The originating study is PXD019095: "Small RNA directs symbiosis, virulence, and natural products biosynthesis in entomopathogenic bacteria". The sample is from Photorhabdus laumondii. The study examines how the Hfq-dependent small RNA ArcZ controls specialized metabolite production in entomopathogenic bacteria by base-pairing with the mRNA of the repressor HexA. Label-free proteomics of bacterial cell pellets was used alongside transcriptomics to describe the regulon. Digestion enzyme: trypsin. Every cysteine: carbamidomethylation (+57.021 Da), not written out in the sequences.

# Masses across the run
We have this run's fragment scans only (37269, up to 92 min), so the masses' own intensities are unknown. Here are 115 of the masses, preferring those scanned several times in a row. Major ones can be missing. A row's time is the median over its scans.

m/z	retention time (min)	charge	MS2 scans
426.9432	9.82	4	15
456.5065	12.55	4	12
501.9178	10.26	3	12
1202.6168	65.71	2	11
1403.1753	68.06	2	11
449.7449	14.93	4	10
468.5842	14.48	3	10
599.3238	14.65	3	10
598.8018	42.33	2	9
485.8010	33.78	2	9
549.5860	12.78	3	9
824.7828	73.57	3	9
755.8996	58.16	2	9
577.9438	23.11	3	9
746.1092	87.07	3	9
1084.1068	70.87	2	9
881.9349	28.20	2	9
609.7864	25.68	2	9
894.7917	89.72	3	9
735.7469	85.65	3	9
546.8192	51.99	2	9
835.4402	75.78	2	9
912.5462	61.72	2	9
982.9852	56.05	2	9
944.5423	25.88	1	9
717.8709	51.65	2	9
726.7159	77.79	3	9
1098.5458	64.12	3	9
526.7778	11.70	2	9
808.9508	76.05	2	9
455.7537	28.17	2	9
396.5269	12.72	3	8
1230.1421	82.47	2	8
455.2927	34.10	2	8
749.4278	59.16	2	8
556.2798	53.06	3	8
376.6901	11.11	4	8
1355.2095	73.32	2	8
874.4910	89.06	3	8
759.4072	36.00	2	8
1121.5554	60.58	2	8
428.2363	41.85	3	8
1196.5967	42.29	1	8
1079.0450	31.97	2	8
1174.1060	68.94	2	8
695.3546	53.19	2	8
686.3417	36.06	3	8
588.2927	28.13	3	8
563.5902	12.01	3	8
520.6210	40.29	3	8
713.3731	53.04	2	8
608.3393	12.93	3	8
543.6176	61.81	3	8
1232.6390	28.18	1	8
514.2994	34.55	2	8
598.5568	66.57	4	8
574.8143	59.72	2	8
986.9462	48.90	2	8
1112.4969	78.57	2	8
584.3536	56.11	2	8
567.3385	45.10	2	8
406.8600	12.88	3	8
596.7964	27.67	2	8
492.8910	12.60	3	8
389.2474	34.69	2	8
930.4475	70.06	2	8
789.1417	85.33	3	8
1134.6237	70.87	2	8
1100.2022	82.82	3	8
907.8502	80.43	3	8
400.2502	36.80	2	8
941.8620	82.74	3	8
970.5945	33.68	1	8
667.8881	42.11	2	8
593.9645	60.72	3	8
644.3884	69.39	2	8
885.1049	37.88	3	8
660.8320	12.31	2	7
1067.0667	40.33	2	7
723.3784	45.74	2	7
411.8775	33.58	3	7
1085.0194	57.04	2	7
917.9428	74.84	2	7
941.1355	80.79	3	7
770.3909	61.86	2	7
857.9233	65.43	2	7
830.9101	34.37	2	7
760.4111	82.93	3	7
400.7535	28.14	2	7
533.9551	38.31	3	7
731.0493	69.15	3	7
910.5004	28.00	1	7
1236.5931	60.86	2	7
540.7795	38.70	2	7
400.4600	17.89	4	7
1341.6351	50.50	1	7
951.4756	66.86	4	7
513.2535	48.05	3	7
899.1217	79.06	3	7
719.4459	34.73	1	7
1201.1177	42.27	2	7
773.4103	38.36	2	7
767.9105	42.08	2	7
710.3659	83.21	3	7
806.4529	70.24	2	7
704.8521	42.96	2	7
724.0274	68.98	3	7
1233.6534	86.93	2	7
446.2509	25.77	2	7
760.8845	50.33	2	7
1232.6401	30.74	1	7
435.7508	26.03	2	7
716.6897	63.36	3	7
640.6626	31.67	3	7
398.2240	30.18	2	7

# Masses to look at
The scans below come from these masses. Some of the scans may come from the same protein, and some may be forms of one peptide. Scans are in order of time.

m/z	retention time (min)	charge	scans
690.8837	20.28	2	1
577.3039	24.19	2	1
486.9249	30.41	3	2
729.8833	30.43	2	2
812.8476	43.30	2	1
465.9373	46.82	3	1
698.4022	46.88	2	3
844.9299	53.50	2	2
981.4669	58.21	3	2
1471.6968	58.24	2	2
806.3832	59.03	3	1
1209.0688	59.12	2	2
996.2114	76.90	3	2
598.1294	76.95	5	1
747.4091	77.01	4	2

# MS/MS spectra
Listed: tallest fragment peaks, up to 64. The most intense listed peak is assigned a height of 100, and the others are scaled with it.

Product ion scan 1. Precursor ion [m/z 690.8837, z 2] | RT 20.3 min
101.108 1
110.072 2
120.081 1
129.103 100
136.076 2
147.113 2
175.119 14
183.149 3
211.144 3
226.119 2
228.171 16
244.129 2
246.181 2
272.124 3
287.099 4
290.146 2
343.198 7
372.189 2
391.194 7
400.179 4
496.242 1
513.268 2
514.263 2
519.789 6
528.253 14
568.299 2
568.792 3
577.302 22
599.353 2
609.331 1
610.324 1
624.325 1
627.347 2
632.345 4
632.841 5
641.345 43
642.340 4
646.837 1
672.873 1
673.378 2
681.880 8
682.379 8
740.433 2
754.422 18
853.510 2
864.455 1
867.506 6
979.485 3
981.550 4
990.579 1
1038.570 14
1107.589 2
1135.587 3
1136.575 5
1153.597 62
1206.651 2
Best match: VKN(deam)GNIILHTDR 99%
Source protein: Thioredoxin reductase (trxB, A0A6L9JKW9)
Fragment assignments:
- y10+, 1153.60
- y10++, 577.30
- y6+, 754.42
- b2+, 228.17
- y9+, 1038.57
- y1+, 175.12
- y4+, 528.25
- prec-H2O++ iso1, 682.38
- prec-H2O++, 681.88
- y3+, 391.19
- b3+, 343.20
- y9++, 519.79
- y7+, 867.51
- y11-NH3++, 632.84
- y10-NH3+, 1136.58
- int N(deam)GN, 287.10
- y8+, 981.55
- y11-H2O++, 632.35
- int N(deam)GNI, 400.18
- y10-H2O+, 1135.59
- y10-NH3++, 568.79
- b2-NH3+, 211.14
- b11+, 1206.65
- b7+, 740.43
- int KN(deam), 244.13
- y2+, 290.15
- y10-H2O++, 568.30
- b6+, 627.35
- b5+, 514.26
- immonium H, 110.07
- b8+, 853.51
- a6+, 599.35
- b9+, 990.58
- b6-H2O+, 609.33
- immonium K, 101.11
- b6-NH3+, 610.32

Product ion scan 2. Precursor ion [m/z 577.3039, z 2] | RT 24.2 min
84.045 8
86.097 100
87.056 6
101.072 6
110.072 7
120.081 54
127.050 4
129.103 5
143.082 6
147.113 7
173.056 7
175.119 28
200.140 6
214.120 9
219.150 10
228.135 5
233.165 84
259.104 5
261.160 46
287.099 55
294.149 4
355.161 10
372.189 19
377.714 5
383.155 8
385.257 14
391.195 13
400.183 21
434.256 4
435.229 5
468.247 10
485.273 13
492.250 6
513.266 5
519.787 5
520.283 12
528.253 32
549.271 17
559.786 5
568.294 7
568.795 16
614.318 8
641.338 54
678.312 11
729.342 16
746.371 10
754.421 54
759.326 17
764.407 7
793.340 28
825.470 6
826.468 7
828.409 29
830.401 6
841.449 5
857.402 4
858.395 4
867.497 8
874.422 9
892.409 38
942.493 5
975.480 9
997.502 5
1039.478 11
Relative to scan 1, the neutral mass is about 227.16 Da lighter. Recurring here: that scan's y1+, y3+, y4+, y6+ and y9++. Shifted by that mass: that scan's b5+ to 287.10 (b3+ here), b6+ to 400.18 (b4+ here), b7+ to 513.27 (b5+ here).
Best match: N(deam)GNIILHTDR 95%
Source protein: Thioredoxin reductase (trxB, A0A6L9JKW9)
Fragment assignments:
- immonium L/I, 86.10
- b3+, 287.10
- y5+, 641.34
- y6+, 754.42
- y4+, 528.25
- y1+, 175.12
- b4+, 400.18
- a4+, 372.19
- a5+, 485.27
- y3+, 391.20
- b4-NH3+, 383.16
- immonium H, 110.07
- b2+, 173.06
- prec-H2O++, 568.29
- immonium N, 87.06
- int NI-CO, 200.14
- y9++, 519.79
- y6++, 377.71
- int NI, 228.14
- a3+, 259.10
- b5+, 513.27
- y7++, 434.26

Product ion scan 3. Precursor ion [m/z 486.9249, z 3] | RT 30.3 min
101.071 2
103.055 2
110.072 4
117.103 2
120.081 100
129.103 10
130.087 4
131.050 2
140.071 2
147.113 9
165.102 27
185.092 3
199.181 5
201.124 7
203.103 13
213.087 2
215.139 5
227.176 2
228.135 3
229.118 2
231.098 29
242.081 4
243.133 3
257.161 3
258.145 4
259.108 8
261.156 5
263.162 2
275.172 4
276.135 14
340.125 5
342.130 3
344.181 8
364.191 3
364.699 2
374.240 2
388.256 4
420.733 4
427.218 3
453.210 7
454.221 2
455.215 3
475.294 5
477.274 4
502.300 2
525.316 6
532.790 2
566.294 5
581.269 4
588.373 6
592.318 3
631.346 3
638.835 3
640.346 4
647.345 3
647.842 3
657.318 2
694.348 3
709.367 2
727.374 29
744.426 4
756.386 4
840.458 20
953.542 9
Best match: FQTEIISDHIQK 99%
Source protein: Thioredoxin reductase (trxB, A0A6L9JKW9)
Fragment assignments:
- immonium F, 120.08
- y6+, 727.37
- int TE, 231.10
- y7+, 840.46
- b2+, 276.14
- int TE-CO, 203.10
- y1-H2O+, 129.10
- y8+, 953.54
- y1+, 147.11
- int TEI, 344.18
- b2-NH3+, 259.11
- int IS, 201.12
- int ISDH, 453.21
- y4+, 525.32
- int EI-CO, 215.14
- int SDH, 340.13
- int II-CO, 199.18
- y5+, 640.35
- y1-NH3+, 130.09
- y7++, 420.73
- immonium H, 110.07
- y3+, 388.26
- y2+, 275.17
- y8++, 477.27
- y2-NH3+, 258.15
- y6++, 364.19
- y11-H2O++ iso1, 647.84
- y10++, 592.32
- y2-H2O+, 257.16
- y11-H2O++, 647.35
- int EI, 243.13
- immonium Q, 101.07
- y9-H2O++, 532.79
- y4++, 263.16
- int II, 227.18
- int TE-H2O, 213.09
- y6-H2O+, 709.37
Probable co-eluting peptide: VQGKDEVILTLNK [z=3] - b2+ 228.14, y2+ 261.16, y3+ 374.24, y4+ 475.29, y5+ 588.37, b6+ 657.32, b7+ 756.39

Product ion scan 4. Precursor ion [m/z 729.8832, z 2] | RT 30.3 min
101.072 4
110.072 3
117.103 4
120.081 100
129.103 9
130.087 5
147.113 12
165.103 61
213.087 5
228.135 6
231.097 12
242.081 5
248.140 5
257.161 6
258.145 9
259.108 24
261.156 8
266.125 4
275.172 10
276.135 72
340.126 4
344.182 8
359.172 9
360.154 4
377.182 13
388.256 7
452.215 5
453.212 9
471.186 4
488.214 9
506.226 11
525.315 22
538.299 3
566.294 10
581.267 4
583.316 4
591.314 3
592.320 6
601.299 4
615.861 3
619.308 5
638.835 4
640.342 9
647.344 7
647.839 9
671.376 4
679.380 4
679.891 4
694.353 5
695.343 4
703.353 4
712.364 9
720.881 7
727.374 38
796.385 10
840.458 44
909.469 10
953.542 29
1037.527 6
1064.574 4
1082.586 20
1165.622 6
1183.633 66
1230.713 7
Same neutral mass as scan 3, in a different charge state and at about the same time. Shared peaks include scan 3's y2+, y3+, y4+, y5+, y6+, y7+, y8+ and y10++.
Best match: FQTEIISDHIQK 99%
Source protein: Thioredoxin reductase (trxB, A0A6L9JKW9)
Fragment assignments:
- immonium F, 120.08
- b2+, 276.14
- y10+, 1183.63
- y7+, 840.46
- y6+, 727.37
- y8+, 953.54
- b2-NH3+, 259.11
- y4+, 525.32
- y9+, 1082.59
- b3+, 377.18
- int TE, 231.10
- y1+, 147.11
- b4+, 506.23
- y2+, 275.17
- int ISDH, 453.21
- y1-H2O+, 129.10
- y2-NH3+, 258.15
- b4-H2O+, 488.21
- b3-H2O+, 359.17
- y11-H2O++ iso1, 647.84
- y5+, 640.34
- int TEI, 344.18
- prec-H2O++, 720.88
- y3+, 388.26
- y11-H2O++, 647.34
- y10++, 592.32
- y2-H2O+, 257.16
- y10-H2O+, 1165.62
- a2+, 248.14
- y1-NH3+, 130.09
- b5+, 619.31
- int TE-H2O, 213.09
- b5-H2O+, 601.30
- int SDH, 340.13
- y10-H2O++, 583.32
- b3-NH3+, 360.15
- y9-H2O+, 1064.57
- immonium Q, 101.07
- immonium H, 110.07
- a5+, 591.31

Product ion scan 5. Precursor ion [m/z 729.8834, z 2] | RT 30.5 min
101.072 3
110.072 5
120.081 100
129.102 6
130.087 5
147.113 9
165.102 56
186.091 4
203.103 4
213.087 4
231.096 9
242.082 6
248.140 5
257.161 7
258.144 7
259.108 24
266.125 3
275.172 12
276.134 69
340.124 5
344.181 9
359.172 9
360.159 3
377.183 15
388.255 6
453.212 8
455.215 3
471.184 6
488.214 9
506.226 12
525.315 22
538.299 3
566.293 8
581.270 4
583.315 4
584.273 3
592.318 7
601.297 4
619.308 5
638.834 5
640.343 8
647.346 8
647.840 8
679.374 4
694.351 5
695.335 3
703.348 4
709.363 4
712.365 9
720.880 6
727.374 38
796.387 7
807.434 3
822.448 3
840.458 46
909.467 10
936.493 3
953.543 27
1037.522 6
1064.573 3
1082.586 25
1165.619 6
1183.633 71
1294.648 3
The same precursor as scan 4 and at about the same time. Shared peaks include that scan's y4+, y5+, y6+, y7+, y8+, y9+, y10+ and y10++.
Best match: FQTEIISDHIQK 99%
Source protein: Thioredoxin reductase (trxB, A0A6L9JKW9)
Fragment assignments:
- immonium F, 120.08
- y10+, 1183.63
- b2+, 276.13
- y7+, 840.46
- y6+, 727.37
- y8+, 953.54
- y9+, 1082.59
- b2-NH3+, 259.11
- y4+, 525.32
- b3+, 377.18
- b4+, 506.23
- y2+, 275.17
- b3-H2O+, 359.17
- y1+, 147.11
- int TE, 231.10
- b4-H2O+, 488.21
- int TEI, 344.18
- y11-H2O++ iso1, 647.84
- y5+, 640.34
- y11-H2O++, 647.35
- int ISDH, 453.21
- y10++, 592.32
- y2-NH3+, 258.14
- y2-H2O+, 257.16
- prec-H2O++, 720.88
- y10-H2O+, 1165.62
- y3+, 388.26
- y1-H2O+, 129.10
- immonium H, 110.07
- y1-NH3+, 130.09
- b5+, 619.31
- int SDH, 340.12
- a2+, 248.14
- b5-H2O+, 601.30
- y10-H2O++, 583.32
- int TE-CO, 203.10
- int TE-H2O, 213.09
- y6-H2O+, 709.36
- b11-H2O+, 1294.65
- b3-NH3+, 360.16
- immonium Q, 101.07
- y9-H2O+, 1064.57
- y7-H2O+, 822.45

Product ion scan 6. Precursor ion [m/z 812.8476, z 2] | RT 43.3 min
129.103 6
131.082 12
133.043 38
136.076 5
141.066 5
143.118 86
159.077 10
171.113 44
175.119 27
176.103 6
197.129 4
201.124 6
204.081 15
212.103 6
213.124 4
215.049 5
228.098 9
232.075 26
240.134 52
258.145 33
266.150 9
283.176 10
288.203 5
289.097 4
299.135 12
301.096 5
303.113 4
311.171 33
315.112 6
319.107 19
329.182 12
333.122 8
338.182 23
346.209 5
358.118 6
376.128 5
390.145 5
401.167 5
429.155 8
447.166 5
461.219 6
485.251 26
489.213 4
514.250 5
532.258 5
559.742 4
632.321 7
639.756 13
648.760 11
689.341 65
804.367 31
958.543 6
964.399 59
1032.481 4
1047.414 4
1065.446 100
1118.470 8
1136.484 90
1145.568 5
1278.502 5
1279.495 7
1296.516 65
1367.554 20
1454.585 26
Best match: GISACATCDGFFYR 99%
Source protein: Thioredoxin reductase (trxB, A0A6L9JKW9)
Fragment assignments:
- y8+, 1065.45
- y9+, 1136.48
- a2+, 143.12
- y5+, 689.34
- y10+, 1296.52
- y7+, 964.40
- b3-H2O+, 240.13
- b2+, 171.11
- immonium C(cam), 133.04
- b3+, 258.15
- b4-H2O+, 311.17
- y6+, 804.37
- y1+, 175.12
- y3+, 485.25
- int AC, 232.08
- y12+, 1454.59
- y2+, 338.18
- y11+, 1367.55
- int SAC, 319.11
- int AC-CO, 204.08
- y10-H2O++, 639.76
- int SA-CO, 131.08
- b4+, 329.18
- y10++, 648.76
- int SA, 159.08
- int CAT, 333.12
- y9-H2O+, 1118.47
- y4+, 632.32
- y10-NH3+, 1279.50
- int IS, 201.12
- int CAT-H2O, 315.11
- a5+, 461.22
- immonium Y, 136.08
- y10-H2O+, 1278.50
- int SA-H2O, 141.07
- int SACA, 390.15
- int SAC-H2O, 301.10
- y9-H2O++, 559.74
- int ACA, 303.11
- b5+, 489.21

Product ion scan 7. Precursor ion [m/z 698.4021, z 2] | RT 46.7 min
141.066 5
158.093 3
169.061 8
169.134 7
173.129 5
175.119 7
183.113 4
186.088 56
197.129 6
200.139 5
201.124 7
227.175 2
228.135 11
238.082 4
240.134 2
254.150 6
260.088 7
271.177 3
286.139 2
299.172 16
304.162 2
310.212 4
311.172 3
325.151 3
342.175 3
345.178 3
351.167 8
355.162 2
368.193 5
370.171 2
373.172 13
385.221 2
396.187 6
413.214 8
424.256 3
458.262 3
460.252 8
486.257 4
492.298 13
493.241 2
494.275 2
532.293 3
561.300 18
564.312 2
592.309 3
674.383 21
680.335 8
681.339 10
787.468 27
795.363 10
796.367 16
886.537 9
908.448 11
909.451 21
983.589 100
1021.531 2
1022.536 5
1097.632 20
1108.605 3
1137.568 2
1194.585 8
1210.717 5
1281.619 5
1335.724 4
Best match: ANLNPVLITGVER 99%
Source protein: Thioredoxin reductase (trxB, A0A6L9JKW9)
Fragment assignments:
- y9+, 983.59
- b2+, 186.09
- y7+, 787.47
- y6+, 674.38
- y10+, 1097.63
- y5+, 561.30
- b3+, 299.17
- y9++, 492.30
- int NL, 228.14
- y8+, 886.54
- b2-NH3+, 169.06
- y4+, 460.25
- b4+, 413.21
- y1+, 175.12
- int PV-CO, 169.13
- int PV, 197.13
- b4-NH3+, 396.19
- y11+, 1210.72
- int NL-CO, 200.14
- int PVL, 310.21
- a3+, 271.18
- a2+, 158.09
- b6-NH3+, 592.31
- int NLN, 342.18
- int NPV, 311.17
- int LNPV, 424.26
- b5-NH3+, 493.24
- int LI, 227.18
- y2+, 304.16
- y3-H2O+, 385.22
- int GVE, 286.14
Probable co-eluting peptide: LSGDILDGETAFR [z=2] - b2+ 201.12, b4+ 373.17, b5+ 486.26, y4+ 494.28, y6+ 680.34, y7+ 795.36, y8+ 908.45, y9+ 1021.53

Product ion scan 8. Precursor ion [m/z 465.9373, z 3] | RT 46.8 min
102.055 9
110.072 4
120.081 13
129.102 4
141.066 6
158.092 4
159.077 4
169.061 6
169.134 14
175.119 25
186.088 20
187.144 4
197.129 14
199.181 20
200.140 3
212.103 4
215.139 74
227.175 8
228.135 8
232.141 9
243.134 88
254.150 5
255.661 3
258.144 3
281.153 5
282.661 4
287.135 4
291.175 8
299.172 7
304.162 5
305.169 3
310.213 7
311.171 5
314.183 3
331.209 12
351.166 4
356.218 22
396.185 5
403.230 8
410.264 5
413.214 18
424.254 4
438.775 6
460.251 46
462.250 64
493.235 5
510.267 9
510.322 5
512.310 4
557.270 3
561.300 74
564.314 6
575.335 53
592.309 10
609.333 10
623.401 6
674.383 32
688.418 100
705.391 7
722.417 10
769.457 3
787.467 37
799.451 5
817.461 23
Same neutral mass as scan 7, in a different charge state and at about the same time. Shared peaks include scan 7's b3+, b4+, y1+, y2+, y4+, y5+, y6+ and y7+.
Best match: ANLNPVLITGVER 99%
Source protein: Thioredoxin reductase (trxB, A0A6L9JKW9)
Fragment assignments:
- y5+, 561.30
- y4+, 460.25
- y7+, 787.47
- y6+, 674.38
- y1+, 175.12
- b2+, 186.09
- b4+, 413.21
- b6+, 609.33
- b6-NH3+, 592.31
- b7+, 722.42
- b5+, 510.27
- immonium E, 102.06
- y3+, 403.23
- b3+, 299.17
- b7-NH3+, 705.39
- int PVL, 310.21
- b2-NH3+, 169.06
- y2+, 304.16
- y5++, 281.15
- int NPV, 311.17
- b4-NH3+, 396.19
- y2-NH3+, 287.14
- a2+, 158.09
- int LNPV, 424.25
- int TGV, 258.14
- y7-H2O+, 769.46
Probable co-eluting peptide: LELIMVGR [z=2] - y2+ 232.14, b2+ 243.13, y3+ 331.21, b3+ 356.22, y4+ 462.25, y5+ 575.34, y6+ 688.42, y7+ 817.46

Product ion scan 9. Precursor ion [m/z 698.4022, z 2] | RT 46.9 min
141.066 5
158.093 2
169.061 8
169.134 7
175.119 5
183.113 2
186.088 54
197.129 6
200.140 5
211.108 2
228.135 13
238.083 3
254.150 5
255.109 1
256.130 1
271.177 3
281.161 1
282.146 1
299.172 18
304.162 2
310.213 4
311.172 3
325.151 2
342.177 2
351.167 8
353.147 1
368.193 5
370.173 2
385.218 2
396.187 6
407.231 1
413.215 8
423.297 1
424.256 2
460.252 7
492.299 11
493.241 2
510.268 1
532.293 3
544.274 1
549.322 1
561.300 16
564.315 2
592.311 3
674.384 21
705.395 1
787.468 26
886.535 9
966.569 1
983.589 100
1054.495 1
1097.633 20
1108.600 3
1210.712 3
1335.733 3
The same precursor as scan 7 and at about the same time. The peaks in common include that scan's y5+, y6+, y7+, y8+, y9+, y9++, y10+ and y11+.
Best match: ANLNPVLITGVER 99%
Source protein: Thioredoxin reductase (trxB, A0A6L9JKW9)
Fragment assignments:
- y9+, 983.59
- b2+, 186.09
- y7+, 787.47
- y6+, 674.38
- y10+, 1097.63
- b3+, 299.17
- y5+, 561.30
- int NL, 228.14
- y9++, 492.30
- y8+, 886.54
- b2-NH3+, 169.06
- b4+, 413.22
- y4+, 460.25
- int PV-CO, 169.13
- b4-NH3+, 396.19
- int PV, 197.13
- int NL-CO, 200.14
- y1+, 175.12
- int PVL, 310.21
- y11+, 1210.71
- a3+, 271.18
- b6-NH3+, 592.31
- int NPV, 311.17
- a2+, 158.09
- int NLN, 342.18
- int LNPV, 424.26
- b5-NH3+, 493.24
- y3-H2O+, 385.22
- y2+, 304.16
- b3-H2O+, 281.16
- y10++, 549.32
- b3-NH3+, 282.15
- b5+, 510.27
- y9-NH3+, 966.57
- int PVLI, 423.30
- b7-NH3+, 705.40
- y5-NH3+, 544.27

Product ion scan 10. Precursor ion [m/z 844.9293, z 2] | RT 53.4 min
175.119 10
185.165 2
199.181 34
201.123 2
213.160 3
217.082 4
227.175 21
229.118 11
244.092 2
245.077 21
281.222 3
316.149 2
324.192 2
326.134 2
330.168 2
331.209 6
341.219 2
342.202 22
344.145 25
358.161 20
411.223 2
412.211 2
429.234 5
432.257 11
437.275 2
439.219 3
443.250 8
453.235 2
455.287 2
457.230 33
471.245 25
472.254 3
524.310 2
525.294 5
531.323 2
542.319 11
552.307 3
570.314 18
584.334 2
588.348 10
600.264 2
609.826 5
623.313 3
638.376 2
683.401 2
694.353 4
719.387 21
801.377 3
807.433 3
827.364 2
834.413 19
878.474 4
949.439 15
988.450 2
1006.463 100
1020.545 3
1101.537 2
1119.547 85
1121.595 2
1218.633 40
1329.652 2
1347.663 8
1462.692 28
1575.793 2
Best match: ILDEVLGDDMGVTGVR 99%
Source protein: Thioredoxin reductase (trxB, A0A6L9JKW9)
Fragment assignments:
- y10+, 1006.46
- y11+, 1119.55
- a2+, 199.18
- int LDEV, 457.23
- y14+, 1462.69
- b4+, 471.25
- int DEV, 344.15
- b3+, 342.20
- y7+, 719.39
- int DE, 245.08
- b2+, 227.18
- int LDE, 358.16
- y8+, 834.41
- b5+, 570.31
- y9+, 949.44
- a5+, 542.32
- y4+, 432.26
- int LD, 229.12
- y6+, 588.35
- y1+, 175.12
- y13+, 1347.66
- a4+, 443.25
- y3+, 331.21
- int DE-CO, 217.08
- b5-H2O+, 552.31
- int VL, 213.16
- b4+ iso1, 472.25
- y5+, 531.32
- int VT, 201.12
- int VL-CO, 185.17
- y10-H2O+, 988.45
- b6+, 683.40
- int DEV-H2O, 326.13
- y13-H2O+, 1329.65
- b4-H2O+, 453.24
- b3-H2O+, 324.19

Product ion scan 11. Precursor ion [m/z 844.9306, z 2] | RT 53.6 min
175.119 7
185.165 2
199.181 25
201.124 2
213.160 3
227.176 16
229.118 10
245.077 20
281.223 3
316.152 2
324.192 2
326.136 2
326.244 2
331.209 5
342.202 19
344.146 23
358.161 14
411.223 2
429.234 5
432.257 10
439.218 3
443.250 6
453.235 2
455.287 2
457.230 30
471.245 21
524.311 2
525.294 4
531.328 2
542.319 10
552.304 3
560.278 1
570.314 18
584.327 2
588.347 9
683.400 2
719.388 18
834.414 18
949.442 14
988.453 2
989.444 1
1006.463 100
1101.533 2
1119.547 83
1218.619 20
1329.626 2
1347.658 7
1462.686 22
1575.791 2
Same precursor as scan 10 and at about the same time. Shared peaks include that scan's y6+, y7+, y8+, y9+, y10+, y11+, y13+ and y14+.
Best match: ILDEVLGDDMGVTGVR 99%
Source protein: Thioredoxin reductase (trxB, A0A6L9JKW9)
Fragment assignments:
- y10+, 1006.46
- y11+, 1119.55
- int LDEV, 457.23
- a2+, 199.18
- int DEV, 344.15
- y14+, 1462.69
- b4+, 471.25
- y12+, 1218.62
- int DE, 245.08
- b3+, 342.20
- y8+, 834.41
- b5+, 570.31
- y7+, 719.39
- b2+, 227.18
- int LDE, 358.16
- y9+, 949.44
- a5+, 542.32
- int LD, 229.12
- y4+, 432.26
- y6+, 588.35
- y13+, 1347.66
- y1+, 175.12
- a4+, 443.25
- y3+, 331.21
- b5-H2O+, 552.30
- int VL, 213.16
- y10-H2O+, 988.45
- b6+, 683.40
- b4-H2O+, 453.24
- int VT, 201.12
- b3-H2O+, 324.19
- y5+, 531.33
- int VL-CO, 185.17
- int DEV-H2O, 326.14
- y11++, 560.28
- y10-NH3+, 989.44

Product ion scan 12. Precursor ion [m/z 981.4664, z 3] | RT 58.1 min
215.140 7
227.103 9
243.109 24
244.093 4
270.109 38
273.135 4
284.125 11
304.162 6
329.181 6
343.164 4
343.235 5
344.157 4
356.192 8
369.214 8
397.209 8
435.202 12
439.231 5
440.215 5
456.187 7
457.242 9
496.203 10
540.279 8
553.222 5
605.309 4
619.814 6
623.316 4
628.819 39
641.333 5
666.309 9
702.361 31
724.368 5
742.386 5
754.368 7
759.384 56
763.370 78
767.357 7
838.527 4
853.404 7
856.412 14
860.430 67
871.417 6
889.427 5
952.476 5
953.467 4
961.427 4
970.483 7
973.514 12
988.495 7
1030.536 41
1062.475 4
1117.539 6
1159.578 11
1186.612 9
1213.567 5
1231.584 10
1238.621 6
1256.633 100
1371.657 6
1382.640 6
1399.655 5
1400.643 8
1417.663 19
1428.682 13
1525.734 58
Best match: GGQLTTTTEVENWPGDPEGLTGPGLMER 99%
Source protein: Thioredoxin reductase (trxB, A0A6L9JKW9)
Fragment assignments:
- y12+, 1256.63
- y15++, 763.37
- y8+, 860.43
- y15+, 1525.73
- y7+, 759.38
- y10+, 1030.54
- y12++, 628.82
- int PGD, 270.11
- y6+, 702.36
- b3+, 243.11
- b13+, 1417.66
- y16++, 856.41
- y14+, 1428.68
- y9+, 973.51
- y3+, 435.20
- y11+, 1159.58
- int PEG, 284.13
- int PGDPE, 496.20
- b12+, 1231.58
- b5+, 457.24
- int PE, 227.10
- b6-H2O+, 540.28
- b13-NH3+, 1400.64
- int PEGL, 397.21
- int LTGP, 369.21
- b4+, 356.19
- b10+, 988.50
- b10-H2O+, 970.48
- int WPGD, 456.19
- int LT, 215.14
- y15-H2O++, 754.37
- b9-H2O+, 871.42
- y12-H2O++, 619.81
- y13+, 1371.66
- y2+, 304.16
- b11+, 1117.54
- int GLTG, 329.18
- y12-H2O+, 1238.62
- b13-H2O+, 1399.66
- int PGDPEG, 553.22
- b5-H2O+, 439.23
- b9+, 889.43
- b12-H2O+, 1213.57
- b5-NH3+, 440.22
- int EN, 244.09
- y5+, 605.31
- int VEN, 343.16

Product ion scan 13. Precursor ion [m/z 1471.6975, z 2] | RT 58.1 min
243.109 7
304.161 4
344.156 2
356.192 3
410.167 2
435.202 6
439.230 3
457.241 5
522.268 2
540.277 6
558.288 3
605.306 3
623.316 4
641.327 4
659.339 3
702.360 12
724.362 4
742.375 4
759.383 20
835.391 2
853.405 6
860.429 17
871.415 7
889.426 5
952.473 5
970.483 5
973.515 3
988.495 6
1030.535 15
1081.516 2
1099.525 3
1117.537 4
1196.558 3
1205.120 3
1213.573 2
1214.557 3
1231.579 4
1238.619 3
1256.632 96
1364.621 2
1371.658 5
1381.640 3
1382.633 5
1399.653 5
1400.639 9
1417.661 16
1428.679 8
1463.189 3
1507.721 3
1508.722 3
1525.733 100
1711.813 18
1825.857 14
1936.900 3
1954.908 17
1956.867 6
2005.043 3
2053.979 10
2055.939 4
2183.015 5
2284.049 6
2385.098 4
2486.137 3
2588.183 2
The same neutral mass as scan 12, at another charge and at about the same time. The peaks in common include that scan's y7+, y8+, y9+, y10+, y12+, y13+, y14+ and y15+.
Best match: GGQLTTTTEVENWPGDPEGLTGPGLMER 99%
Source protein: Thioredoxin reductase (trxB, A0A6L9JKW9)
Fragment assignments:
- y15+, 1525.73
- y12+, 1256.63
- y7+, 759.38
- y16+, 1711.81
- y8+, 860.43
- y18+, 1954.91
- b13+, 1417.66
- y10+, 1030.54
- y17+, 1825.86
- y6+, 702.36
- y19+, 2053.98
- b13-NH3+, 1400.64
- y14+, 1428.68
- b3+, 243.11
- b9-H2O+, 871.42
- b6-H2O+, 540.28
- y21+, 2284.05
- y3+, 435.20
- b10+, 988.50
- b5+, 457.24
- b10-H2O+, 970.48
- y20+, 2183.02
- b13-H2O+, 1399.65
- y13+, 1371.66
- b9+, 889.43
- y22+, 2385.10
- b8-H2O+, 742.38
- b7-H2O+, 641.33
- b11+, 1117.54
- b12+, 1231.58
- y2+, 304.16
- y9+, 973.52
- y12-H2O+, 1238.62
- b5-H2O+, 439.23
- y15-H2O+ iso1, 1508.72
- y23+, 2486.14
- b4+, 356.19
- b6+, 558.29
- y15-H2O+, 1507.72
- y5+, 605.31
- prec-NH3++, 1463.19
- b11-H2O+, 1099.53
- b7+, 659.34
- b12-NH3+, 1214.56
- y18-H2O+, 1936.90
- b12-H2O+, 1213.57

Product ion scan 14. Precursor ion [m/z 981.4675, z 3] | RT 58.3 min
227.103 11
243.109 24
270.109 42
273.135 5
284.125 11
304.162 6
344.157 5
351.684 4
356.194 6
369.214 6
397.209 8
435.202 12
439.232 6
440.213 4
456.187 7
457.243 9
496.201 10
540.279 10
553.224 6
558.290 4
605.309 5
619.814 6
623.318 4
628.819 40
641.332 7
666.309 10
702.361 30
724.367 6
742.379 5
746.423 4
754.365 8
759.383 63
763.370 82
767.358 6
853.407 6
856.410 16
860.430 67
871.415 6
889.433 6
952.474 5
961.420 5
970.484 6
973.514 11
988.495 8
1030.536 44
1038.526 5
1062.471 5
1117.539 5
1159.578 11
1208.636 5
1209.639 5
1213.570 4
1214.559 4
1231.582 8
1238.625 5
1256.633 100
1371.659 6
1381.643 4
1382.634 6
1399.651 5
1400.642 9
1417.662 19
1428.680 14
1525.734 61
Same neutral mass as scan 13, at another charge and at about the same time. Recurring here: that scan's y7+, y8+, y9+, y10+, y12+, y13+, y14+ and y15+.
Best match: GGQLTTTTEVENWPGDPEGLTGPGLMER 99%
Source protein: Thioredoxin reductase (trxB, A0A6L9JKW9)
Fragment assignments:
- y12+, 1256.63
- y15++, 763.37
- y8+, 860.43
- y7+, 759.38
- y15+, 1525.73
- y10+, 1030.54
- int PGD, 270.11
- y12++, 628.82
- y6+, 702.36
- b3+, 243.11
- b13+, 1417.66
- y16++, 856.41
- y14+, 1428.68
- y3+, 435.20
- y11+, 1159.58
- y9+, 973.51
- int PEG, 284.13
- int PE, 227.10
- int PGDPE, 496.20
- b6-H2O+, 540.28
- b5+, 457.24
- b13-NH3+, 1400.64
- y15-H2O++, 754.37
- int PEGL, 397.21
- b12+, 1231.58
- b10+, 988.50
- int WPGD, 456.19
- b7-H2O+, 641.33
- b9-H2O+, 871.42
- y13+, 1371.66
- b4+, 356.19
- b9+, 889.43
- int LTGP, 369.21
- y12-H2O++, 619.81
- b10-H2O+, 970.48
- b5-H2O+, 439.23
- int PGDPEG, 553.22
- y2+, 304.16
- b8-H2O+, 742.38
- b11+, 1117.54
- y5+, 605.31
- b13-H2O+, 1399.65
- y12-H2O+, 1238.63
- b12-NH3+, 1214.56
- b6+, 558.29
- y6++, 351.68
- b5-NH3+, 440.21
- b12-H2O+, 1213.57

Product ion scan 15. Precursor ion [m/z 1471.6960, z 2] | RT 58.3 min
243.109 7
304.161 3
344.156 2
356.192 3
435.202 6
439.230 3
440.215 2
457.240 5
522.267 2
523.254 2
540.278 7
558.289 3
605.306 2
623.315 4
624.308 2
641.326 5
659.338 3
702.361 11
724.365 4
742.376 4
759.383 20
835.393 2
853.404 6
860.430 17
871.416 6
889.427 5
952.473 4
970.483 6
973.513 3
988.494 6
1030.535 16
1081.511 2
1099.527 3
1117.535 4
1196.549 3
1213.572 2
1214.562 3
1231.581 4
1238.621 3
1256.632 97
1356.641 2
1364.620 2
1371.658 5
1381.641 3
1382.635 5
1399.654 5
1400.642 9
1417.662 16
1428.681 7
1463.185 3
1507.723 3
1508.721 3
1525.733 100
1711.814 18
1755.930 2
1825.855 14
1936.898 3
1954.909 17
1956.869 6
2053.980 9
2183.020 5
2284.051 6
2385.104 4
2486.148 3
The same neutral mass as scan 12, in a different charge state and at about the same time. Recurring here: scan 12's y7+, y8+, y9+, y10+, y12+, y13+, y14+ and y15+.
Best match: GGQLTTTTEVENWPGDPEGLTGPGLMER 99%
Source protein: Thioredoxin reductase (trxB, A0A6L9JKW9)
Fragment assignments:
- y15+, 1525.73
- y12+, 1256.63
- y7+, 759.38
- y16+, 1711.81
- y8+, 860.43
- y18+, 1954.91
- b13+, 1417.66
- y10+, 1030.54
- y17+, 1825.86
- y6+, 702.36
- y19+, 2053.98
- b13-NH3+, 1400.64
- y14+, 1428.68
- b6-H2O+, 540.28
- b3+, 243.11
- b9-H2O+, 871.42
- y21+, 2284.05
- b10-H2O+, 970.48
- b10+, 988.49
- y3+, 435.20
- y20+, 2183.02
- b5+, 457.24
- b7-H2O+, 641.33
- y13+, 1371.66
- b9+, 889.43
- b13-H2O+, 1399.65
- b11+, 1117.54
- y22+, 2385.10
- b12+, 1231.58
- b8-H2O+, 742.38
- y2+, 304.16
- y15-H2O+ iso1, 1508.72
- y9+, 973.51
- b5-H2O+, 439.23
- y12-H2O+, 1238.62
- y23+, 2486.15
- b4+, 356.19
- prec-NH3++, 1463.19
- y15-H2O+, 1507.72
- b12-NH3+, 1214.56
- b11-H2O+, 1099.53
- b7+, 659.34
- b6+, 558.29
- y18-H2O+, 1936.90
- y5+, 605.31
- b12-H2O+, 1213.57
- b5-NH3+, 440.22

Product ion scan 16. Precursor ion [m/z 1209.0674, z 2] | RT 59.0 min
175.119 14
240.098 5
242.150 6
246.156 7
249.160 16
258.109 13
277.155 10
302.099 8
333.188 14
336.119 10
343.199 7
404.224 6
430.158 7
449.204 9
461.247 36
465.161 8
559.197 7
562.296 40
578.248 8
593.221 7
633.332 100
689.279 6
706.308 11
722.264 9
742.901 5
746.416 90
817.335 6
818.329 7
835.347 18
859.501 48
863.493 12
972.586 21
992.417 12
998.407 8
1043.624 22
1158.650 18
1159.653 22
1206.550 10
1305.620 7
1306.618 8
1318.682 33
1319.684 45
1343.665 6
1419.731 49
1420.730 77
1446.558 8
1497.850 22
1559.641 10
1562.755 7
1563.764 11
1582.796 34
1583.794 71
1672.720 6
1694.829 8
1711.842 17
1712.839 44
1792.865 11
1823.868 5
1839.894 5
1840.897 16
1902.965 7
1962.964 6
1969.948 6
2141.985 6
Best match: LYGDEQEYTCDALIIATGASAR 99%
Source protein: Thioredoxin reductase (trxB, A0A6L9JKW9)
Fragment assignments:
- y7+, 633.33
- y8+, 746.42
- y14+ iso1, 1420.73
- y14+, 1419.73
- y9+, 859.50
- y13+ iso1, 1319.68
- y6+, 562.30
- y5+, 461.25
- y15+, 1582.80
- y13+, 1318.68
- y11+, 1043.62
- y12+ iso1, 1159.65
- y10+, 972.59
- y12+, 1158.65
- b7+, 835.35
- y16+, 1711.84
- a2+, 249.16
- y3+, 333.19
- y1+, 175.12
- int EQ, 258.11
- b6+, 706.31
- int YGD, 336.12
- b2+, 277.16
- b4+, 449.20
- int YGDE, 465.16
- b8+, 998.41
- int GDE, 302.10
- b5+, 578.25
- b7-NH3+, 818.33
- y2+, 246.16
- int GDEQ, 430.16
- int IATG, 343.20
- b6-NH3+, 689.28
- b7-H2O+, 817.34
- y4+, 404.22
- y17+, 1839.89
- int EQ-H2O, 240.10

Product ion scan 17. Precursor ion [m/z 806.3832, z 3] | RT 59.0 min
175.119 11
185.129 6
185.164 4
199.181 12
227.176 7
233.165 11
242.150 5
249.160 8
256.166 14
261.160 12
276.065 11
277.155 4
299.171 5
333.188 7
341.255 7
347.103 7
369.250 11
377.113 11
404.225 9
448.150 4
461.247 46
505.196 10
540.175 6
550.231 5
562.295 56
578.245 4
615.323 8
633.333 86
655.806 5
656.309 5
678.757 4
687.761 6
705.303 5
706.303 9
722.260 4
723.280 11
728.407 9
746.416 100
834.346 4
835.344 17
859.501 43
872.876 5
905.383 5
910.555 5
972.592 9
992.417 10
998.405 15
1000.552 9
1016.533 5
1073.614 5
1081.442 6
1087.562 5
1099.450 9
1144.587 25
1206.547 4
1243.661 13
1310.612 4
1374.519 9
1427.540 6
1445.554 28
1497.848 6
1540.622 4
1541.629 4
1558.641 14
The same neutral mass as scan 16, in a different charge state and at about the same time. The peaks in common include that scan's y3+, y4+, y5+, y6+, y7+, y8+, y9+ and y10+.
Best match: LYGDEQEYTCDALIIATGASAR 99%
Source protein: Thioredoxin reductase (trxB, A0A6L9JKW9)
Fragment assignments:
- y8+, 746.42
- y7+, 633.33
- y6+, 562.30
- y5+, 461.25
- y9+, 859.50
- b12+, 1445.55
- b7+, 835.34
- b8+, 998.41
- b13+, 1558.64
- int LI-CO, 199.18
- int TCD, 377.11
- y1+, 175.12
- int CD, 276.07
- b11+, 1374.52
- y4+, 404.23
- y8-H2O+, 728.41
- b9+, 1099.45
- b6+, 706.30
- y10+, 972.59
- a2+, 249.16
- y7-H2O+, 615.32
- y3+, 333.19
- int LI, 227.18
- int CDA, 347.10
- int YTCD, 540.18
- int AL, 185.13
- b12-H2O+, 1427.54
- b9-H2O+, 1081.44
- b13-H2O+ iso1, 1541.63
- int TCDA, 448.15
- b13-H2O+, 1540.62
- b5+, 578.25
- b2+, 277.16

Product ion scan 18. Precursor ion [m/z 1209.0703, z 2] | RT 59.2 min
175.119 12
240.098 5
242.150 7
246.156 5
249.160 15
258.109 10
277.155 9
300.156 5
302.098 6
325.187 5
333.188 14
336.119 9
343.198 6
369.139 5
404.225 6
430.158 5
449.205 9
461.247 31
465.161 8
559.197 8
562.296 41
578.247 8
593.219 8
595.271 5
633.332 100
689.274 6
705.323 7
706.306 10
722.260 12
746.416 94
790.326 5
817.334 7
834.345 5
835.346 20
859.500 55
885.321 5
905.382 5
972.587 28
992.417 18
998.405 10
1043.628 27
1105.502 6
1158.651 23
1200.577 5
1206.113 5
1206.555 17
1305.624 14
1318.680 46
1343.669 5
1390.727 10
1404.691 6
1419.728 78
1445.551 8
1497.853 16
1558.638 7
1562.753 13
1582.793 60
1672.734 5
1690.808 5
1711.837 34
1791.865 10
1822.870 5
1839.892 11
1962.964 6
Same neutral mass as scan 17, in a different charge state and at about the same time. Recurring here: scan 17's y3+, y4+, y5+, y6+, y7+, y8+, y9+ and y10+.
Best match: LYGDEQEYTCDALIIATGASAR 99%
Source protein: Thioredoxin reductase (trxB, A0A6L9JKW9)
Fragment assignments:
- y7+, 633.33
- y8+, 746.42
- y14+, 1419.73
- y15+, 1582.79
- y9+, 859.50
- y13+, 1318.68
- y6+, 562.30
- y16+, 1711.84
- y5+, 461.25
- y10+, 972.59
- y11+, 1043.63
- y12+, 1158.65
- b7+, 835.35
- a2+, 249.16
- y3+, 333.19
- y1+, 175.12
- y17+, 1839.89
- b6+, 706.31
- int EQ, 258.11
- b8+, 998.41
- b2+, 277.16
- int YGD, 336.12
- b4+, 449.21
- b5+, 578.25
- b12+, 1445.55
- int YGDE, 465.16
- b7-H2O+, 817.33
- b13+, 1558.64
- y4+, 404.23
- int IATG, 343.20
- int GDE, 302.10
- b6-NH3+, 689.27
- int EQ-H2O, 240.10
- y17-NH3+, 1822.87
- int GDEQ, 430.16
- y2+, 246.16
- int DAL, 300.16

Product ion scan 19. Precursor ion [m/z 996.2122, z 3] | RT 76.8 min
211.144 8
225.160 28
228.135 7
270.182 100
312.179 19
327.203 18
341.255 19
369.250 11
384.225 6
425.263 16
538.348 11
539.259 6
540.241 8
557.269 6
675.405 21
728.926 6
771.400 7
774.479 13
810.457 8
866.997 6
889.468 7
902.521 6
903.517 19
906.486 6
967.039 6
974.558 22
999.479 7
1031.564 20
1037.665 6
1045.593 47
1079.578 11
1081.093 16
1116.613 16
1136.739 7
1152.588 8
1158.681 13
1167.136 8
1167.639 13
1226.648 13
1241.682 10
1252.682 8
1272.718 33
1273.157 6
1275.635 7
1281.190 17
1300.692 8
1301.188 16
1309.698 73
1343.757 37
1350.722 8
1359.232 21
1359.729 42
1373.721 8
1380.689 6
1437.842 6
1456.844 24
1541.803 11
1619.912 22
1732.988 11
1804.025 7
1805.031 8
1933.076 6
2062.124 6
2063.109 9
Best match: VAVVGGGNTAVEEALYLANIAAEVHLIHR 99%
Source protein: Thioredoxin reductase (trxB, A0A6L9JKW9)
Fragment assignments:
- b3+, 270.18
- y25++, 1309.70
- y9+, 1045.59
- y26++ iso1, 1359.73
- y12+, 1343.76
- y11+, 1272.72
- y13+, 1456.84
- y8+, 974.56
- y14+, 1619.91
- y26++, 1359.23
- y5+, 675.41
- y18++, 1031.56
- a4+, 341.26
- y2+, 312.18
- y7+, 903.52
- int AVVG, 327.20
- y24++, 1281.19
- y19++, 1081.09
- y20++, 1116.61
- y25-NH3++, 1301.19
- y3+, 425.26
- y21++ iso1, 1167.64
- y10+, 1158.68
- y6+, 774.48
- y4+, 538.35
- y15+, 1732.99
- b4+, 369.25
- y18+ iso1, 2063.11
- y16+ iso1, 1805.03
- y21++, 1167.14
- y23++, 1252.68
- y14++, 810.46
- y25-H2O++, 1300.69
- int NI, 228.14
- y16+, 1804.03
- y16++, 902.52
- y15++, 867.00
- y18+, 2062.12
- y26+++, 906.49
- y17++, 967.04
- y13++, 728.93
- y17+, 1933.08

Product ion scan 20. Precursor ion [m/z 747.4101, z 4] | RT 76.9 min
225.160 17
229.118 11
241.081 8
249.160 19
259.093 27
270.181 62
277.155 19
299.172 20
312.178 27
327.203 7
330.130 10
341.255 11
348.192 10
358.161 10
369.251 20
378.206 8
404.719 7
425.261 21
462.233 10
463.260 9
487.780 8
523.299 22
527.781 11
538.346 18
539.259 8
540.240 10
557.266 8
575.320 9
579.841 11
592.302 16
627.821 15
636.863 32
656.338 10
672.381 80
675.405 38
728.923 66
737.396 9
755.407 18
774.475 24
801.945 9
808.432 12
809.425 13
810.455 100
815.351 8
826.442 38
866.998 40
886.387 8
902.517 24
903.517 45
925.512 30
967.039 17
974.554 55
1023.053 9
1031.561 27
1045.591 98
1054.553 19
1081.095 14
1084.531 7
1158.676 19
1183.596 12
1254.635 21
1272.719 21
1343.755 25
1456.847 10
The same neutral mass as scan 19, at another charge and at about the same time. Recurring here: that scan's y13+, y13++, y14++, y15++, y16++, y17++, y18++ and y19++.
Best match: VAVVGGGNTAVEEALYLANIAAEVHLIHR 99%
Source protein: Thioredoxin reductase (trxB, A0A6L9JKW9)
Fragment assignments:
- y14++, 810.46
- y9+, 1045.59
- y12++, 672.38
- y13++, 728.92
- b3+, 270.18
- y8+, 974.55
- y7+, 903.52
- y15++, 867.00
- b10+, 826.44
- y5+, 675.41
- y11++, 636.86
- b11+, 925.51
- int EE, 259.09
- y18++, 1031.56
- y2+, 312.18
- y12+, 1343.76
- y6+, 774.48
- y16++, 902.52
- y9++, 523.30
- b14+, 1254.64
- y11+, 1272.72
- y3+, 425.26
- int LAN, 299.17
- b4+, 369.25
- b12+, 1054.55
- int LY-CO, 249.16
- int LY, 277.16
- y10+, 1158.68
- y4+, 538.35
- b9+, 755.41
- y17++, 967.04
- y19++, 1081.10
- b13+, 1183.60
- b10-H2O+, 808.43
- a4+, 341.26
- y10++, 579.84
- int VE, 229.12
- int EEA, 330.13
- int ALY, 348.19
- int YLAN, 462.23
- int VEE, 358.16
- y13+, 1456.85
- y14-NH3++, 801.95
- b9-H2O+, 737.40
- y18-NH3++, 1023.05
- int EE-H2O, 241.08
- y8++, 487.78
- int AVVG, 327.20

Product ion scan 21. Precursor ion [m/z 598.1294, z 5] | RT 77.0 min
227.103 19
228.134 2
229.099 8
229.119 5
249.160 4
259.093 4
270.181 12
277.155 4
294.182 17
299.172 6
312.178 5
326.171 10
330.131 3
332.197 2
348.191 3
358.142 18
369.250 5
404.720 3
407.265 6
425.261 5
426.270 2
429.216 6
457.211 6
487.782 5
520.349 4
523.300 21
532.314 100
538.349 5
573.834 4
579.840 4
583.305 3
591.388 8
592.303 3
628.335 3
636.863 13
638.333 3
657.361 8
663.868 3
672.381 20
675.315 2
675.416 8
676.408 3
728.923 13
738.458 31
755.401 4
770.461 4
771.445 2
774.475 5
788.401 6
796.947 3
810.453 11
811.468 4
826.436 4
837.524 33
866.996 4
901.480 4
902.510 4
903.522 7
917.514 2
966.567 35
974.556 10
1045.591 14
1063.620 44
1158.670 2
Same neutral mass as scan 20, at another charge and at about the same time. Shared peaks include that scan's y10+, y10++, y11++, y12++, y13++, y14++, y15++ and y16++.
Best match: VAVVGGGNTAVEEALYLANIAAEVHLIHR 99%
Source protein: Thioredoxin reductase (trxB, A0A6L9JKW9)
Fragment assignments:
- y9++, 523.30
- y12++, 672.38
- y9+, 1045.59
- y13++, 728.92
- y11++, 636.86
- b3+, 270.18
- y14++, 810.45
- y8+, 974.56
- y5+, 675.42
- y7+, 903.52
- int LAN, 299.17
- y4+, 538.35
- y3+, 425.26
- y8++, 487.78
- y2+, 312.18
- b4+, 369.25
- y6+, 774.48
- y15++, 867.00
- b10+, 826.44
- y16++, 902.51
- y10++, 579.84
- b9+, 755.40
- y12-NH3++, 663.87
- int EEA, 330.13
- y5+ iso1, 676.41
- int ALY, 348.19
- b5+, 426.27
- y10+, 1158.67
Probable co-eluting peptide: MPEVFALIFK [z=2] - b2+ 229.10, y2+ 294.18, b3+ 358.14, y3+ 407.27, b4+ 457.21, y4+ 520.35, y5+ 591.39, b6+ 675.32, y6+ 738.46, b7+ 788.40, y7+ 837.52, b8+ 901.48, y8+ 966.57, y9+ 1063.62

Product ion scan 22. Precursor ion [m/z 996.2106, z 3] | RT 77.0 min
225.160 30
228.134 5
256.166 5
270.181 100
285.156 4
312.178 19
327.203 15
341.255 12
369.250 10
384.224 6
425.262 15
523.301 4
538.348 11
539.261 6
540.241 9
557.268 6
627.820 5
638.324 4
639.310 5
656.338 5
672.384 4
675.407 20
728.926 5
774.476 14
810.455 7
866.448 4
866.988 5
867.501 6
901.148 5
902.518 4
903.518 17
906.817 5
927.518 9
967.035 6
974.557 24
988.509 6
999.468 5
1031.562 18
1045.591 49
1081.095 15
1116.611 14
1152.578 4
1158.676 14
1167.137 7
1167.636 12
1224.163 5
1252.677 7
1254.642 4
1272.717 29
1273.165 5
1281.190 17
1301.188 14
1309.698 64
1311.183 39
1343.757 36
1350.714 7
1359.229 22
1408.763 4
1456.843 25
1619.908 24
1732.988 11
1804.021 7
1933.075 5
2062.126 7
Same neutral mass as scan 21, in a different charge state and at about the same time. The peaks in common include that scan's y8+, y9+, y9++, y10+, y12++, y13++, y14++ and y16++.
Best match: VAVVGGGNTAVEEALYLANIAAEVHLIHR 99%
Source protein: Thioredoxin reductase (trxB, A0A6L9JKW9)
Fragment assignments:
- b3+, 270.18
- y25++, 1309.70
- y9+, 1045.59
- y12+, 1343.76
- y11+, 1272.72
- y13+, 1456.84
- y14+, 1619.91
- y8+, 974.56
- y26++, 1359.23
- y5+, 675.41
- y2+, 312.18
- y18++, 1031.56
- y24++, 1281.19
- y7+, 903.52
- y19++, 1081.10
- int AVVG, 327.20
- y3+, 425.26
- y20++, 1116.61
- y25-NH3++, 1301.19
- y10+, 1158.68
- y6+, 774.48
- a4+, 341.26
- y21++ iso1, 1167.64
- y4+, 538.35
- y15+, 1732.99
- b4+, 369.25
- y23++, 1252.68
- y16+, 1804.02
- y18+, 2062.13
- y14++, 810.46
- y21++, 1167.14
- y17++, 967.04
- int NI, 228.13
- y22++, 1224.16
- y17+, 1933.08
- b26-NH3++, 1273.17
- int VVG, 256.17
- y13++, 728.93
- y16++, 902.52
- y9++, 523.30
- y27++, 1408.76
- b14+, 1254.64
- y12++, 672.38

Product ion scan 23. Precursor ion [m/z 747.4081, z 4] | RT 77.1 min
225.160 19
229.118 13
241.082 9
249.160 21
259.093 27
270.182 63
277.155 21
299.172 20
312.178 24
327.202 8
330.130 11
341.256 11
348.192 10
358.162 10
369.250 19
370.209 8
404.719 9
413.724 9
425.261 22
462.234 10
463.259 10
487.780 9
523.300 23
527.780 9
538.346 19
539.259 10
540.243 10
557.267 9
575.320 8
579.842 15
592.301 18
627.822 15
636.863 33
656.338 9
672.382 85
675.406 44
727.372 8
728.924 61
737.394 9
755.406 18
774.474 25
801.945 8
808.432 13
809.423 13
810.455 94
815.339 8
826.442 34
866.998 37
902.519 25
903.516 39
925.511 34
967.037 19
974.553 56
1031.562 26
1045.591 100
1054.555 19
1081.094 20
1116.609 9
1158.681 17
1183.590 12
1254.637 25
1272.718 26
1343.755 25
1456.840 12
The same neutral mass as scan 22, at another charge and at about the same time. Shared peaks include scan 22's y13+, y13++, y14++, y16++, y17++, y18++, y19++ and y20++.
Best match: VAVVGGGNTAVEEALYLANIAAEVHLIHR 99%
Source protein: Thioredoxin reductase (trxB, A0A6L9JKW9)
Fragment assignments:
- y9+, 1045.59
- y14++, 810.46
- y12++, 672.38
- b3+, 270.18
- y13++, 728.92
- y8+, 974.55
- y5+, 675.41
- y7+, 903.52
- y15++, 867.00
- b10+, 826.44
- b11+, 925.51
- y11++, 636.86
- int EE, 259.09
- y11+, 1272.72
- y18++, 1031.56
- y16++, 902.52
- y12+, 1343.76
- y6+, 774.47
- b14+, 1254.64
- y2+, 312.18
- y9++, 523.30
- y3+, 425.26
- int LY, 277.16
- int LY-CO, 249.16
- y19++, 1081.09
- int LAN, 299.17
- y17++, 967.04
- y4+, 538.35
- b12+, 1054.56
- b4+, 369.25
- b9+, 755.41
- y10+, 1158.68
- y10++, 579.84
- b10-H2O+, 808.43
- int VE, 229.12
- b10-NH3+, 809.42
- b13+, 1183.59
- y13+, 1456.84
- int EEA, 330.13
- a4+, 341.26
- int ALY, 348.19
- int VEE, 358.16
- int YLAN, 462.23
- y20++, 1116.61
- b9-H2O+, 737.39
- int EE-H2O, 241.08
- y8++, 487.78
- int AVVG, 327.20
- int ANIA, 370.21
- y14-NH3++, 801.95

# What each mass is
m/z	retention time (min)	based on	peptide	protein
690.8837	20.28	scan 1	VKN(deam)GNIILHTDR	trxB
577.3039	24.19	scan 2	N(deam)GNIILHTDR	trxB
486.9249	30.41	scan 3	FQTEIISDHIQK	trxB
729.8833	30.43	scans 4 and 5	FQTEIISDHIQK	trxB
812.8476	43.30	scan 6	GISACATCDGFFYR	trxB
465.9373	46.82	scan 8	ANLNPVLITGVER	trxB
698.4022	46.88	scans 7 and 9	ANLNPVLITGVER	trxB
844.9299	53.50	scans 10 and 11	ILDEVLGDDMGVTGVR	trxB
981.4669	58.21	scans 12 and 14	GGQLTTTTEVENWPGDPEGLTGPGLMER	trxB
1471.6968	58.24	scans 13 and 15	GGQLTTTTEVENWPGDPEGLTGPGLMER	trxB
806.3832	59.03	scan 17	LYGDEQEYTCDALIIATGASAR	trxB
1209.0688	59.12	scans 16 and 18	LYGDEQEYTCDALIIATGASAR	trxB
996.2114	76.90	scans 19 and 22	VAVVGGGNTAVEEALYLANIAAEVHLIHR	trxB
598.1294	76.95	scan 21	VAVVGGGNTAVEEALYLANIAAEVHLIHR	trxB
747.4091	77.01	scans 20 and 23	VAVVGGGNTAVEEALYLANIAAEVHLIHR	trxB

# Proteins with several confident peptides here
- Scans 1, 2, 3, 4, 5, 6, 7, 8, 9, 10, 11, 12, 13, 14, 15, 16, 17, 18, 19, 20, 21, 22 and 23: 9 peptides of Thioredoxin reductase (trxB, A0A6L9JKW9). These scans cover residues 28-68, 76-87, 97-118, 132-145, 149-177 and 195-222 of its 319 residues.